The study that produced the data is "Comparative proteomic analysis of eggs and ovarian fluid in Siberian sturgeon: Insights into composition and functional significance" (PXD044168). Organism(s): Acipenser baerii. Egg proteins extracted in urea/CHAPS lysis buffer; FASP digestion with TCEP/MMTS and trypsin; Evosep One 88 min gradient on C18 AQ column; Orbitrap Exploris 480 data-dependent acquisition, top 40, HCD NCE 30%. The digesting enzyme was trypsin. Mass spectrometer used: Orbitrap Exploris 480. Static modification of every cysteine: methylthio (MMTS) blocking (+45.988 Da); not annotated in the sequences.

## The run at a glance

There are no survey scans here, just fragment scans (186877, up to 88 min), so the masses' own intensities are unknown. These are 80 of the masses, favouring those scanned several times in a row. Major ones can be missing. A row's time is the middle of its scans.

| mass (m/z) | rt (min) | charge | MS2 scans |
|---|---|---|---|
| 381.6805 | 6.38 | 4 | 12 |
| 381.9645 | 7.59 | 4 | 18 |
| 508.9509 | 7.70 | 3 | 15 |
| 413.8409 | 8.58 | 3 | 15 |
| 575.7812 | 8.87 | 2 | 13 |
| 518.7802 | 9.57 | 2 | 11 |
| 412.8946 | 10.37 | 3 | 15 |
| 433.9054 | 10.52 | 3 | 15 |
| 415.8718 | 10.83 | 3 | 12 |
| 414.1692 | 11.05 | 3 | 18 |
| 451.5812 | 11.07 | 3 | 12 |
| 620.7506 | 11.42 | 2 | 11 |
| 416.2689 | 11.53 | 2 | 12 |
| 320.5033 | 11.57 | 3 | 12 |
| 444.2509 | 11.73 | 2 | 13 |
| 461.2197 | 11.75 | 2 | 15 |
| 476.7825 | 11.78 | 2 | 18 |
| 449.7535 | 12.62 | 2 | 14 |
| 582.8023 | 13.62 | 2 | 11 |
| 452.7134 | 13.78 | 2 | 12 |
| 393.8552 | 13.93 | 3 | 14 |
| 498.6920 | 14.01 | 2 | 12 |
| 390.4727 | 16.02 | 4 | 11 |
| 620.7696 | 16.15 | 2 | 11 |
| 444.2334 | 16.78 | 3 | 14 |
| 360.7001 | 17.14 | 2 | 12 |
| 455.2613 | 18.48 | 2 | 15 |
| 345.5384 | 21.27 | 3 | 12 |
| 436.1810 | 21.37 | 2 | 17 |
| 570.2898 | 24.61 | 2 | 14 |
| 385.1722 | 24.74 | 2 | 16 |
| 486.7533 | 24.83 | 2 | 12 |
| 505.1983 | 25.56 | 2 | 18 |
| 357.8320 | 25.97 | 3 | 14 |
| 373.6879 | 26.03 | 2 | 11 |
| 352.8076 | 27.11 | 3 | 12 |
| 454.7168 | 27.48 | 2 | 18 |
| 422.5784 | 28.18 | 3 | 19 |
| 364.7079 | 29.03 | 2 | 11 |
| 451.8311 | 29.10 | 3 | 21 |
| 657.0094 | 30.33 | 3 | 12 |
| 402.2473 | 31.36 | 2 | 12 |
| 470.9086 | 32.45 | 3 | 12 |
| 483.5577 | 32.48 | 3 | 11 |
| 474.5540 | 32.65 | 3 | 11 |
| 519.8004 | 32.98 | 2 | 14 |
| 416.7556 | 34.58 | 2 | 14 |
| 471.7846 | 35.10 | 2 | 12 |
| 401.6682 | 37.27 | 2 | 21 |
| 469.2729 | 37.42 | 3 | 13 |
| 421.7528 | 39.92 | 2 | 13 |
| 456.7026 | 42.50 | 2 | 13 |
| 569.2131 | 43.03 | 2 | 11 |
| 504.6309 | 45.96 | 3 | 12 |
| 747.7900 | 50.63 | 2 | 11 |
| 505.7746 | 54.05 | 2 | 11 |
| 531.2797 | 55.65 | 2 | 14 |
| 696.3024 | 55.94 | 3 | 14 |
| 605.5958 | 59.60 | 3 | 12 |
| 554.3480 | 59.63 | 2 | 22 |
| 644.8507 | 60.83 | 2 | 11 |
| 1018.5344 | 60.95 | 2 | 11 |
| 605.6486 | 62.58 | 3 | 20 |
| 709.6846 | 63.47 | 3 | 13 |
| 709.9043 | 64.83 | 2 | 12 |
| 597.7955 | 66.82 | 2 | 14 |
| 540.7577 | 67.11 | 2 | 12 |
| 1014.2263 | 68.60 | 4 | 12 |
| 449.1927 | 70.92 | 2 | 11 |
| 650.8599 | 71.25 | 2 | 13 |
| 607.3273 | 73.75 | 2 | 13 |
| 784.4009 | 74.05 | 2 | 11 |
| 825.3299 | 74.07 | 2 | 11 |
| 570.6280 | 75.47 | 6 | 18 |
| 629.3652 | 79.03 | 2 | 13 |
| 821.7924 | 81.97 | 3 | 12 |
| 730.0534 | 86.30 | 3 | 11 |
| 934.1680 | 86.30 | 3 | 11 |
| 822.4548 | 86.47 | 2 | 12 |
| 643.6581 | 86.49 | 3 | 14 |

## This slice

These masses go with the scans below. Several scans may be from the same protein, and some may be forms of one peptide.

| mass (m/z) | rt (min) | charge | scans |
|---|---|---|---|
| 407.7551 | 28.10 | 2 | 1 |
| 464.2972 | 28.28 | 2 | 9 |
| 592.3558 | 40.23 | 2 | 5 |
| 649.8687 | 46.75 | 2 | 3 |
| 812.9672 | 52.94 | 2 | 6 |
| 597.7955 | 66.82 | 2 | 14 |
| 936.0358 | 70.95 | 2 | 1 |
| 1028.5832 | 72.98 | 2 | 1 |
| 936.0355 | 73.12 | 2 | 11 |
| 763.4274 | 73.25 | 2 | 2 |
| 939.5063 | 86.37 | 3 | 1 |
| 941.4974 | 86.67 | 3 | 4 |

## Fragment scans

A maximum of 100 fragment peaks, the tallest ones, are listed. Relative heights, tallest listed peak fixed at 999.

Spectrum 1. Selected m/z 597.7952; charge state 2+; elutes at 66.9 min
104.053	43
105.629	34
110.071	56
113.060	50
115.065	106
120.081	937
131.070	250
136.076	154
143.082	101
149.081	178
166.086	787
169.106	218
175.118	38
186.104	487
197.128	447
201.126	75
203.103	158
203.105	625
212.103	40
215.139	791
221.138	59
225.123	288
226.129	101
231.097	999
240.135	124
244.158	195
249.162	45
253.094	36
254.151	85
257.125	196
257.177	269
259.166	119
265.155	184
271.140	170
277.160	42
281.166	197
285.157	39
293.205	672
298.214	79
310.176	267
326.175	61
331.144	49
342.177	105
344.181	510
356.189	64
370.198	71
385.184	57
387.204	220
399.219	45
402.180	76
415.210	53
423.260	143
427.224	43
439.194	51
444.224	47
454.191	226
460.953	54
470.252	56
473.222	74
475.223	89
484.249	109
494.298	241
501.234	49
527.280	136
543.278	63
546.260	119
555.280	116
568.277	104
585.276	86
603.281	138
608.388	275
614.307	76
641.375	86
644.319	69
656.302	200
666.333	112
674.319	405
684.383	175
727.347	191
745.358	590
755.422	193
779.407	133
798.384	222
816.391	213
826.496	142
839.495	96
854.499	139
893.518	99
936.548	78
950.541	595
Sequences that fit:
1) TELMAGAAANVF: 0.99
From: Vitellogenin-like (AOXY_G13922, A0AAD8G1Q3, Acipenser oxyrinchus)
Peaks accounted for: 231.097 = b2; 120.081 = immonium F; 166.086 = y1; 745.358 = b8; 344.181 = b3; 674.319 = b7; 798.384 = b9-H2O; 816.391 = b9; 656.302 = b7-H2O; 257.125 = int(AAN); 727.347 = b8-H2O; 265.155 = y2; 271.140 = int(AGAA); 203.103 = a2; 603.281 = b6; 546.260 = b5; 475.223 = b4; 585.276 = b6-H2O; 326.175 = b3-H2O; 331.144 = int(MAGA); 104.053 = immonium M; 285.157 = int(ANV)

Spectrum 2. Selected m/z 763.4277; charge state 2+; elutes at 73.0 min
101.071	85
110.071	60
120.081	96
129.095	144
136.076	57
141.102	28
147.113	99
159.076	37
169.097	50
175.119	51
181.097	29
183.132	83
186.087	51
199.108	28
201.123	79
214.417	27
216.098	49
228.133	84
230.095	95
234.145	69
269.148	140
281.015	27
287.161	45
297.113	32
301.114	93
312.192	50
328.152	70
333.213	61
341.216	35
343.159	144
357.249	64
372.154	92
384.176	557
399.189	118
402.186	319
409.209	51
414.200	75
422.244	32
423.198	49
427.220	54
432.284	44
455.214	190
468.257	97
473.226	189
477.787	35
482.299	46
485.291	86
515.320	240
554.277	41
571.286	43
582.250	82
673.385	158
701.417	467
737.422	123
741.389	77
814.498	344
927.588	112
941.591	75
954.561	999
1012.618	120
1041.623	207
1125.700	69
Sequences that fit:
1) INDAANILPTAVVSK: 0.90
From: Vitellogenin-like (AOXY_G13922, A0AAD8G1Q3, Acipenser oxyrinchus)
Peaks accounted for: 701.417 = y7; 814.498 = y8; 1041.623 = y10; 343.159 = b3; 927.588 = y9; 147.113 = y1; 301.114 = int(NDA); 372.154 = int(NDAA); 228.133 = b2; 582.250 = b6-NH3; 414.200 = b4; 234.145 = y2; 333.213 = y3; 312.192 = int(LPT); 432.284 = y4; 341.216 = int(NIL)

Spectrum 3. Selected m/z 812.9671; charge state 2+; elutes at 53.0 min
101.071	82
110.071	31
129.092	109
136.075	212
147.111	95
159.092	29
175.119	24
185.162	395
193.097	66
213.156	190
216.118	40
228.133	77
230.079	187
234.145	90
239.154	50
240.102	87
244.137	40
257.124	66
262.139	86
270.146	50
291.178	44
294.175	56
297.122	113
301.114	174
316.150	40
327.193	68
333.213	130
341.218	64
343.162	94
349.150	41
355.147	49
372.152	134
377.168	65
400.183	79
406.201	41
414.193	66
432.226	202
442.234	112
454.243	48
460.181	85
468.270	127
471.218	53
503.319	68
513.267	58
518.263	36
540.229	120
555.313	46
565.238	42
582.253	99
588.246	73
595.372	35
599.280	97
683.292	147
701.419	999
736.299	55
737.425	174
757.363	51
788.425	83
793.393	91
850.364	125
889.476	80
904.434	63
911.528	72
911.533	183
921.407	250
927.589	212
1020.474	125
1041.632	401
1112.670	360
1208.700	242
Against scan 2, this peptide measures about 99.08 Da heavier. Recurring here: scan 2's y1, y2, y3, y7, y9 and y10. Shifted by that mass: that scan's b3 to 442.234 (b4 here), b4 to 513.267 (b5 here).
Sequences that fit:
1) VINDAANILPTAVVSK: 0.99
From: Vitellogenin-like (AOXY_G13922, A0AAD8G1Q3, Acipenser oxyrinchus)
Peaks accounted for: 701.419 = y7; 1041.632 = y10; 185.162 = a2; 1112.670 = y11; 927.589 = y9; 301.114 = int(NDA); 372.152 = int(NDAA); 333.213 = y3; 442.234 = b4; 147.111 = y1; 343.162 = int(IND); 234.145 = y2; 503.319 = y5; 257.124 = int(AAN); 341.218 = int(NIL); 513.267 = b5; 270.146 = int(PTA); 555.313 = int(PTAVVS)

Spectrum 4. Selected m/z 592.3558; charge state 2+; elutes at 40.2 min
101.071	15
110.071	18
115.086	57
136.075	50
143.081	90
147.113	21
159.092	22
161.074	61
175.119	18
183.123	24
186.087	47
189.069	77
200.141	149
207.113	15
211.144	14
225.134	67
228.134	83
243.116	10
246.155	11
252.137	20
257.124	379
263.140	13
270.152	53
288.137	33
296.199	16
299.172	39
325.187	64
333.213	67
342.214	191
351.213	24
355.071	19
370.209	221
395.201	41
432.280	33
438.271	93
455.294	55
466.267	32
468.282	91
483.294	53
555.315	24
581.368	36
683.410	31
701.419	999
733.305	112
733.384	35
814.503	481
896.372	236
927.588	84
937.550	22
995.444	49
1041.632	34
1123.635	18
Compared with scan 2, this peptide measures about 342.14 Da lighter. Shared peaks include that scan's y1, y3, y4, y7, y8, y9 and y10.
Sequences that fit:
1) AANILPTAVVSK: 0.99
From: Vitellogenin-like (AOXY_G13922, A0AAD8G1Q3, Acipenser oxyrinchus)
Peaks accounted for: 701.419 = y7; 814.503 = y8; 257.124 = b3; 370.209 = b4; 342.214 = a4; 200.141 = int(NI-CO); 438.271 = int(NILP); 468.282 = int(PTAVV); 143.081 = b2; 927.588 = y9; 228.134 = int(NI); 333.213 = y3; 115.086 = a2; 455.294 = y9-H2O(2+); 483.294 = b5; 186.087 = int(AN); 299.172 = int(ANI); 1041.632 = y10; 432.280 = y4; 466.267 = b5-NH3; 683.410 = y7-H2O; 351.213 = y7(2+); 555.315 = int(PTAVVS); 147.113 = y1; 211.144 = int(LP)

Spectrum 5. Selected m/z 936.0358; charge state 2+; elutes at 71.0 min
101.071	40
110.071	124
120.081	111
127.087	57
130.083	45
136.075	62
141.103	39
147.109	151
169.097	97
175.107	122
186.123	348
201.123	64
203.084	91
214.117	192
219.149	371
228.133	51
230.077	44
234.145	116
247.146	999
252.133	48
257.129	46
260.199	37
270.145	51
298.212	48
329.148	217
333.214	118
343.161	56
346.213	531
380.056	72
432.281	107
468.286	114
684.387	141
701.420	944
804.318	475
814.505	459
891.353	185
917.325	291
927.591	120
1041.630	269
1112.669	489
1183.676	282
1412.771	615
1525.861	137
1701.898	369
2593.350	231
Compared with scan 3, this peptide measures about 246.14 Da heavier. Recurring here: scan 3's y2, y3, y7, y9, y10 and y11.
Sequences that fit:
1) VFVINDAANILPTAVVSK: 0.99
From: Vitellogenin-like (AOXY_G13922, A0AAD8G1Q3, Acipenser oxyrinchus)
Peaks accounted for: 247.146 = b2; 701.420 = y7; 1412.771 = y14; 346.213 = b3; 1112.669 = y11; 814.505 = y8; 219.149 = a2; 1041.630 = y10; 684.387 = y7-NH3; 1525.861 = y15; 927.591 = y9; 333.214 = y3; 234.145 = y2; 120.081 = immonium F; 432.281 = y4; 343.161 = int(IND); 270.145 = int(PTA); 228.133 = int(IN); 252.133 = int(PTA-H2O); 230.077 = int(ND)

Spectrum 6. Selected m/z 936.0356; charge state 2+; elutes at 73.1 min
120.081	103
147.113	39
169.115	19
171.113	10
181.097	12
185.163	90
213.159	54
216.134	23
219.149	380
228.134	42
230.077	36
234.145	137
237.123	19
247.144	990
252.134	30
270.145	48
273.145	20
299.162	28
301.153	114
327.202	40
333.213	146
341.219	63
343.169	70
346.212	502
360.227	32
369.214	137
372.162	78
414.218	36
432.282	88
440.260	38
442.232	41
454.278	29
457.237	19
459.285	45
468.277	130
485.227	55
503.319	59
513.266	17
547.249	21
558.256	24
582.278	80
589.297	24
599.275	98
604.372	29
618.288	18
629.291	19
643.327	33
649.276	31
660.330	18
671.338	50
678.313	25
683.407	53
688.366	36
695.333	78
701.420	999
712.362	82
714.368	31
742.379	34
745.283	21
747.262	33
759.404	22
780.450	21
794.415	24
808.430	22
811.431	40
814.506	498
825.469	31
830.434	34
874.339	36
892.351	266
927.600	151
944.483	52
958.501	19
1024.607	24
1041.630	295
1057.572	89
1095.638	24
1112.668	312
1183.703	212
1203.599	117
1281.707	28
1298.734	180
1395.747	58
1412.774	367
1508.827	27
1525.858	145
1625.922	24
Same precursor as scan 5, but 2 min later. Recurring here: scan 5's y3, y4, y7, y8, y10, y11, y14 and y15.
Sequences that fit:
1) VFVINDAANILPTAVVSK: 0.99
From: Vitellogenin-like (AOXY_G13922, A0AAD8G1Q3, Acipenser oxyrinchus)
Peaks accounted for: 701.420 = y7; 247.144 = b2; 346.212 = b3; 814.506 = y8; 219.149 = a2; 1412.774 = y14; 1112.668 = y11; 1041.630 = y10; 1183.703 = y12; 1298.734 = y13; 333.213 = y3; 1525.858 = y15; 234.145 = y2; 369.214 = int(PTAV); 120.081 = immonium F; 185.163 = int(VI-CO); 1057.572 = b10; 432.282 = y4; 341.219 = int(NIL); 503.319 = y5; 1395.747 = y14-NH3; 213.159 = int(VI); 683.407 = y7-H2O; 944.483 = b9; 671.338 = b6-NH3; 270.145 = int(PTA); 228.134 = int(IN); 442.232 = int(VIND); 327.202 = int(VIN); 147.113 = y1; 688.366 = b6; 230.077 = int(ND); 830.434 = b8; 742.379 = b7-NH3; 360.227 = int(FVI); 252.134 = int(PTA-H2O); 604.372 = y6; 1281.707 = y13-NH3; 1508.827 = y15-NH3; 1095.638 = y11-NH3; 1024.607 = y10-NH3; 216.134 = y2-H2O; 759.404 = b7; 171.113 = int(AV)

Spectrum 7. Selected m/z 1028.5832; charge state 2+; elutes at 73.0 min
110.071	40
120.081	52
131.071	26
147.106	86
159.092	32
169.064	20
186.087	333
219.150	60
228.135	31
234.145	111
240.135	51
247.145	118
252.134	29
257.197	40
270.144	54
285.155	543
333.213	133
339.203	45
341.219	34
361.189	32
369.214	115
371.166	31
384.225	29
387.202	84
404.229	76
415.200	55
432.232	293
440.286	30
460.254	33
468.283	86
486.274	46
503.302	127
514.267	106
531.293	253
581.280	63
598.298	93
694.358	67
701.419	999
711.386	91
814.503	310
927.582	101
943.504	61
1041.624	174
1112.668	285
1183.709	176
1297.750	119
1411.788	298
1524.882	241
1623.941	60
Compared with scan 5, the neutral mass is about 185.09 Da heavier. Shared peaks include that scan's y2, y3, y7, y8, y9, y10 and y11.
Sequences that fit:
1) ANVFVINDAANILPTAVVSK: 0.90
From: Vitellogenin-like (AOXY_G13922, A0AAD8G1Q3, Acipenser oxyrinchus)
Peaks accounted for: 701.419 = y7; 285.155 = b3; 186.087 = b2; 814.503 = y8; 1112.668 = y11; 531.293 = b5; 1183.709 = y12; 1041.624 = y10; 333.213 = y3; 247.145 = int(VF); 369.214 = int(PTAV); 234.145 = y2; 514.267 = b5-NH3; 927.582 = y9; 468.283 = int(PTAVV); 219.150 = int(VF-CO); 415.200 = b4-NH3; 270.144 = int(PTA); 120.081 = immonium F; 341.219 = int(NIL); 460.254 = int(NVFV); 361.189 = int(NVF); 228.135 = int(IN); 252.134 = int(PTA-H2O)

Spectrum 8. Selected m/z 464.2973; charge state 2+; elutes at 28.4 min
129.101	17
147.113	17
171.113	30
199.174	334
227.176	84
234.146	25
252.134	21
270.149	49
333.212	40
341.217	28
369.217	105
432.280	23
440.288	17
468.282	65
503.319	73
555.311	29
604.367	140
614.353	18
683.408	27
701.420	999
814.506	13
Sequences that fit:
1) LIPTAVVSK: 0.50
2) ILPTAVVSK: 0.50
From: Vitellogenin-like (AOXY_G13922, A0AAD8G1Q3, Acipenser oxyrinchus)
Peaks accounted for under the best match: 701.420 = y7; 604.367 = y6; 227.176 = b2; 503.319 = y5; 468.282 = int(PTAVV); 333.212 = y3; 171.113 = int(AV); 555.311 = int(PTAVVS); 683.408 = y7-H2O; 234.146 = y2; 432.280 = y4; 147.113 = y1; 129.101 = y1-H2O; 814.506 = y8

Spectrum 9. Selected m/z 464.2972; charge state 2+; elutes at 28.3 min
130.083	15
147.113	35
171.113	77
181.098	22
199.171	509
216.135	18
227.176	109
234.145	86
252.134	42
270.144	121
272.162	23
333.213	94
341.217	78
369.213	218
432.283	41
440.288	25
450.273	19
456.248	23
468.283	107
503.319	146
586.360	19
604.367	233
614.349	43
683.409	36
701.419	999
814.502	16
Sequences that fit:
1) LIPTAVVSK: 0.50
2) ILPTAVVSK: 0.50
From: Vitellogenin-like (AOXY_G13922, A0AAD8G1Q3, Acipenser oxyrinchus)
Peaks accounted for under the best match: 701.419 = y7; 604.367 = y6; 369.213 = int(PTAV); 503.319 = y5; 270.144 = int(PTA); 227.176 = b2; 468.283 = int(PTAVV); 333.213 = y3; 234.145 = y2; 171.113 = int(AV); 252.134 = int(PTA-H2O); 432.283 = y4; 683.409 = y7-H2O; 147.113 = y1; 272.162 = int(TAV); 586.360 = y6-H2O; 216.135 = y2-H2O; 814.502 = y8

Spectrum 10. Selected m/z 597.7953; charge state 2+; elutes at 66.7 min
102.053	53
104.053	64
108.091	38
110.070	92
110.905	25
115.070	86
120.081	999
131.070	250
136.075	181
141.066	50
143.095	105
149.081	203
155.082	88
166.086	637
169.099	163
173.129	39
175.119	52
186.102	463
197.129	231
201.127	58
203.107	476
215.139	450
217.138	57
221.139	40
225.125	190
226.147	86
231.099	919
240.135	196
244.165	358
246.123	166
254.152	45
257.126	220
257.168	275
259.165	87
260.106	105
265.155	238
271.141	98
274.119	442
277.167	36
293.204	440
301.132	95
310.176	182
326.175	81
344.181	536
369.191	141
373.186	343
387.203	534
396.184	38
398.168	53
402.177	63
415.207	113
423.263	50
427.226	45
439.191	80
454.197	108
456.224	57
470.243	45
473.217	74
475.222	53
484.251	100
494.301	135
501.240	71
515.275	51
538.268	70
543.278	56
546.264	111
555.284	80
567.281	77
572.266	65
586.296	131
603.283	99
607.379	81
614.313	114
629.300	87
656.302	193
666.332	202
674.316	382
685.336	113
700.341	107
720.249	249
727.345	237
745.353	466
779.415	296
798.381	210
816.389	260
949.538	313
Same precursor as scan 1 and at about the same time. Shared peaks include scan 1's b4, b5, b6, b7, b8, b9, y1 and y2.
Sequences that fit:
1) TELMAGAAANVF: 0.99
From: Vitellogenin-like (AOXY_G13922, A0AAD8G1Q3, Acipenser oxyrinchus)
Peaks accounted for: 120.081 = immonium F; 231.099 = b2; 166.086 = y1; 344.181 = b3; 745.353 = b8; 674.316 = b7; 816.389 = b9; 265.155 = y2; 727.345 = b8-H2O; 257.126 = int(AAN); 798.381 = b9-H2O; 656.302 = b7-H2O; 546.264 = b5; 260.106 = int(MAG); 603.283 = b6; 271.141 = int(AGAA); 326.175 = b3-H2O; 104.053 = immonium M; 475.222 = b4

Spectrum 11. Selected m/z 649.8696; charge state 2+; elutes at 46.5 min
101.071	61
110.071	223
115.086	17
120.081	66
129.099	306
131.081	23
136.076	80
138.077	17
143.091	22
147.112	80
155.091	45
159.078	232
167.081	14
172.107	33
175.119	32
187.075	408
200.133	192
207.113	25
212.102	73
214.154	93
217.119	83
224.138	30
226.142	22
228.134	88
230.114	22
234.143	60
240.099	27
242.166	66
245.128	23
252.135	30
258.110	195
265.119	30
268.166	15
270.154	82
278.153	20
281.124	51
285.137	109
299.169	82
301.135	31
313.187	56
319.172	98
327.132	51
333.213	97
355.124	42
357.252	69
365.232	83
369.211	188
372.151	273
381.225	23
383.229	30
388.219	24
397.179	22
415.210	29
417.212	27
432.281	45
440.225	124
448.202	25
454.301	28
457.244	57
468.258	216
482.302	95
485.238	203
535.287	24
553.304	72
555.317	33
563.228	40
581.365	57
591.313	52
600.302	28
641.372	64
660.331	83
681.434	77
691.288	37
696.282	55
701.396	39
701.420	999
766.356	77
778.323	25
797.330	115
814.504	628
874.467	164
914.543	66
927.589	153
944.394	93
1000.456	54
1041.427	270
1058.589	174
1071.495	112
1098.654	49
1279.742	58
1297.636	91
Against scan 4, the neutral mass is about 115.03 Da heavier. Recurring here: that scan's y1, y3, y4, y7, y8 and y9. Shifted by that mass: that scan's b2 to 258.110 (b3 here), b3 to 372.151 (b4 here), b4 to 485.238 (b5 here).
Sequences that fit:
1) DAANILPTAVVSK: 0.99
From: Vitellogenin-like (AOXY_G13922, A0AAD8G1Q3, Acipenser oxyrinchus)
Peaks accounted for: 701.420 = y7; 814.504 = y8; 187.075 = b2; 372.151 = b4; 159.078 = a2; 485.238 = b5; 258.110 = b3; 369.211 = int(PTAV); 927.589 = y9; 333.213 = y3; 228.134 = int(NI); 217.119 = y2-NH3; 299.169 = int(ANI); 147.112 = y1; 234.143 = y2; 457.244 = a5; 432.281 = y4; 355.124 = b4-NH3; 555.317 = int(PTAVVS); 383.229 = int(LPTA); 240.099 = b3-H2O; 230.114 = a3

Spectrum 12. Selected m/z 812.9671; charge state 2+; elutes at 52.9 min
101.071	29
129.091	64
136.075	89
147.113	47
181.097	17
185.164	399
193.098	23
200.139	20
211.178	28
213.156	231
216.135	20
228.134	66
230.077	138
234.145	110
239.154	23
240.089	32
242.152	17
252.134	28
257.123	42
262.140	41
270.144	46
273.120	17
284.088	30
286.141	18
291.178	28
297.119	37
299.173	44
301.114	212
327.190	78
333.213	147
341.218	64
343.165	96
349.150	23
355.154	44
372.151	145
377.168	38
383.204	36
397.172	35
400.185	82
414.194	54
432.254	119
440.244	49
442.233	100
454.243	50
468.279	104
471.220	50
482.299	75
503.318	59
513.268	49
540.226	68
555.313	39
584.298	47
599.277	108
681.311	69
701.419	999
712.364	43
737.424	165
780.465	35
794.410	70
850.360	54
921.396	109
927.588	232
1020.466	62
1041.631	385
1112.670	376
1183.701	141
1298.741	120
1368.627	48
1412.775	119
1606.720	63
The same precursor as scan 3 and at about the same time. Recurring here: scan 3's y1, y2, y3, y5, y7, y9, y10 and y11.
Sequences that fit:
1) VINDAANILPTAVVSK: 0.99
From: Vitellogenin-like (AOXY_G13922, A0AAD8G1Q3, Acipenser oxyrinchus)
Peaks accounted for: 701.419 = y7; 185.164 = a2; 1041.631 = y10; 1112.670 = y11; 927.588 = y9; 301.114 = int(NDA); 333.213 = y3; 372.151 = int(NDAA); 1183.701 = y12; 230.077 = int(ND); 1298.741 = y13; 1412.775 = y14; 234.145 = y2; 468.279 = int(PTAVV); 442.233 = b4; 794.410 = b8-NH3; 228.134 = int(IN); 341.218 = int(NIL); 503.318 = y5; 513.268 = b5; 584.298 = b6; 147.113 = y1; 270.144 = int(PTA); 299.173 = int(ANI); 257.123 = int(AAN); 555.313 = int(PTAVVS); 252.134 = int(PTA-H2O); 200.139 = int(IN-CO); 216.135 = y2-H2O

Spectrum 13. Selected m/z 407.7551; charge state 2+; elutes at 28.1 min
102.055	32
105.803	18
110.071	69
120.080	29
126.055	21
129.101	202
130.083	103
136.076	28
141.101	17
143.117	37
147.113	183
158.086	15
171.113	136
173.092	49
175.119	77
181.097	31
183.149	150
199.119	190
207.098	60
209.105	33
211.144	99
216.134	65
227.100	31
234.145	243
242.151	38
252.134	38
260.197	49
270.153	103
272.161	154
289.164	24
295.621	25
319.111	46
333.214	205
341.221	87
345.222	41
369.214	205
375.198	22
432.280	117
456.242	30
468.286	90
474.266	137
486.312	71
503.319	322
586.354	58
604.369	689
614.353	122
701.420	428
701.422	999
Sequences that fit:
1) IPTAVVSK: 0.50
2) LPTAVVSK: 0.50
From: Vitellogenin-like (AOXY_G13922, A0AAD8G1Q3, Acipenser oxyrinchus)
Peaks accounted for under the best match: 604.369 = y6; 701.420 = y7; 503.319 = y5; 234.145 = y2; 369.214 = int(PTAV); 333.214 = y3; 129.101 = y1-H2O; 147.113 = y1; 272.161 = int(TAV); 183.149 = a2; 171.113 = int(AV); 432.280 = y4; 211.144 = b2; 216.134 = y2-H2O; 586.354 = y6-H2O; 173.092 = int(TA); 143.117 = int(AV-CO)

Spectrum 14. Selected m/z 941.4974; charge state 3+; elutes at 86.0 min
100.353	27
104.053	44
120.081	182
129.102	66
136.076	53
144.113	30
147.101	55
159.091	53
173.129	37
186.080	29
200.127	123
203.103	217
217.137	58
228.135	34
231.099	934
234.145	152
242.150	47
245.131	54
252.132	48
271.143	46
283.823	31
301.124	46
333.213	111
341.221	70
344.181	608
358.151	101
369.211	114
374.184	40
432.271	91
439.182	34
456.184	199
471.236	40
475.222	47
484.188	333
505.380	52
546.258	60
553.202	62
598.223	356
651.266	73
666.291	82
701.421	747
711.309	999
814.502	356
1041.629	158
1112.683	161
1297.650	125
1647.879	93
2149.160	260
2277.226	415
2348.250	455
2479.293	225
Sequences that fit:
1) TELMAGAAANVFVINDAANILPTAVVSK + a sodium ion in place of a proton (+21.982 Da) (site open): 0.40
2) another sequence or form: 0.60
From: Vitellogenin-like (AOXY_G13922, A0AAD8G1Q3, Acipenser oxyrinchus), if the peptide is right
Peaks accounted for: 231.099 = b2; 701.421 = y7; 344.181 = b3; 2348.250 = y24; 2277.226 = y23; 814.502 = y8; 2149.160 = y21; 2479.293 = y25; 203.103 = a2; 120.081 = immonium F; 1041.629 = y10; 234.145 = y2; 369.211 = int(PTAV); 333.213 = y3; 129.102 = y1-H2O; 546.258 = b5; 217.137 = int(LM-CO); 245.131 = int(LM); 475.222 = b4; 104.053 = immonium M; 228.135 = int(IN)

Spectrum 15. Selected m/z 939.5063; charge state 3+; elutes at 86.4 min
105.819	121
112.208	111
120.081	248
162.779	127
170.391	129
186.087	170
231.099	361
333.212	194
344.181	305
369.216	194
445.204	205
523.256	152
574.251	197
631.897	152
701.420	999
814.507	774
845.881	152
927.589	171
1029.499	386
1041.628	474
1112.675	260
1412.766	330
Compared with scan 7, this peptide measures about 760.35 Da heavier. Recurring here: scan 7's y3, y7, y8, y9, y10 and y11.
Sequences that fit:
1) TELM[+15.9949]AGAAANVFVINDAANILPTAVVSK: 0.90
From: Vitellogenin-like (AOXY_G13922, A0AAD8G1Q3, Acipenser oxyrinchus)
Peaks accounted for: 701.420 = y7; 814.507 = y8; 1041.628 = y10; 231.099 = b2; 1412.766 = y14; 344.181 = b3; 1112.675 = y11; 120.081 = immonium F; 333.212 = y3; 369.216 = int(PTAV); 927.589 = y9; 186.087 = int(AN)

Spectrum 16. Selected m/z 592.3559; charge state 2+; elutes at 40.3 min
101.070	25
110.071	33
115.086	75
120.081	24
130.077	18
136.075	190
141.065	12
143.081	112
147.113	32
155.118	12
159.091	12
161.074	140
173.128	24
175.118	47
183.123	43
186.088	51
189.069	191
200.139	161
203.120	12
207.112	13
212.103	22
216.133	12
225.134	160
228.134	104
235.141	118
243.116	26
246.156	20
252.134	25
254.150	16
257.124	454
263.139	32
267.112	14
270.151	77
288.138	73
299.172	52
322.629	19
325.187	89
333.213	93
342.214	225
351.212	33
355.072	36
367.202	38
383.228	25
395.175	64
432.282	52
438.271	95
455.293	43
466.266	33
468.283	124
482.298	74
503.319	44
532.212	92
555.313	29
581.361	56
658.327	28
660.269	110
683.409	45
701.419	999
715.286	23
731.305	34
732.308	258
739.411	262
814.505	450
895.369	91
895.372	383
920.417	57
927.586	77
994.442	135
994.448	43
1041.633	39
Same precursor as scan 4 and at about the same time. The peaks in common include scan 4's y1, y3, y4, y7, y7(2+), y8, y9 and y10.
Sequences that fit:
1) AANILPTAVVSK: 0.99
From: Vitellogenin-like (AOXY_G13922, A0AAD8G1Q3, Acipenser oxyrinchus)
Peaks accounted for: 701.419 = y7; 257.124 = b3; 814.505 = y8; 200.139 = int(NI-CO); 468.283 = int(PTAVV); 143.081 = b2; 228.134 = int(NI); 438.271 = int(NILP); 333.213 = y3; 927.586 = y9; 115.086 = a2; 432.282 = y4; 299.172 = int(ANI); 186.088 = int(AN); 683.409 = y7-H2O; 503.319 = y5; 455.293 = y9-H2O(2+); 1041.633 = y10; 466.266 = b5-NH3; 351.212 = y7(2+); 147.113 = y1; 555.313 = int(PTAVVS); 383.228 = int(LPTA); 216.133 = y2-H2O

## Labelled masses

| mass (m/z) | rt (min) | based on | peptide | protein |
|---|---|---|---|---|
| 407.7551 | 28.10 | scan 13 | IPTAVVSK (I or L uncertain) | Vitellogenin-like (A0AAD8G1Q3) |
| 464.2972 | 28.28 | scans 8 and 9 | LIPTAVVSK (I or L uncertain) | Vitellogenin-like (A0AAD8G1Q3) |
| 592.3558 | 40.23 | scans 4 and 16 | AANILPTAVVSK | Vitellogenin-like (A0AAD8G1Q3) |
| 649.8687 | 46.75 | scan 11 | DAANILPTAVVSK | Vitellogenin-like (A0AAD8G1Q3) |
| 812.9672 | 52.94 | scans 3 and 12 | VINDAANILPTAVVSK | Vitellogenin-like (A0AAD8G1Q3) |
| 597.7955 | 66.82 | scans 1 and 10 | TELMAGAAANVF | Vitellogenin-like (A0AAD8G1Q3) |
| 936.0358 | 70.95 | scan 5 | VFVINDAANILPTAVVSK | Vitellogenin-like (A0AAD8G1Q3) |
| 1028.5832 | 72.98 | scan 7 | ANVFVINDAANILPTAVVSK | Vitellogenin-like (A0AAD8G1Q3) |
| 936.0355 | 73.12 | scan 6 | VFVINDAANILPTAVVSK | Vitellogenin-like (A0AAD8G1Q3) |
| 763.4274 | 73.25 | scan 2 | INDAANILPTAVVSK | Vitellogenin-like (A0AAD8G1Q3) |
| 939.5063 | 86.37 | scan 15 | TELM[+15.9949]AGAAANVFVINDAANILPTAVVSK | Vitellogenin-like (A0AAD8G1Q3) |
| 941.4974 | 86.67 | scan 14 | TELMAGAAANVFVINDAANILPTAVVSK with a sodium ion in place of a proton (+21.982 Da); the site is not settled (only a guess) | Vitellogenin-like (A0AAD8G1Q3), if the peptide is right |

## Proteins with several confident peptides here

- Scans 1, 2, 3, 4, 5, 6, 7, 8, 9, 10, 11, 12, 13, 15 and 16: 10 peptides of Vitellogenin-like (AOXY_G13922, A0AAD8G1Q3, Acipenser oxyrinchus). These scans cover residues 638-665 of its 1749 residues. Scan 14 may belong here too.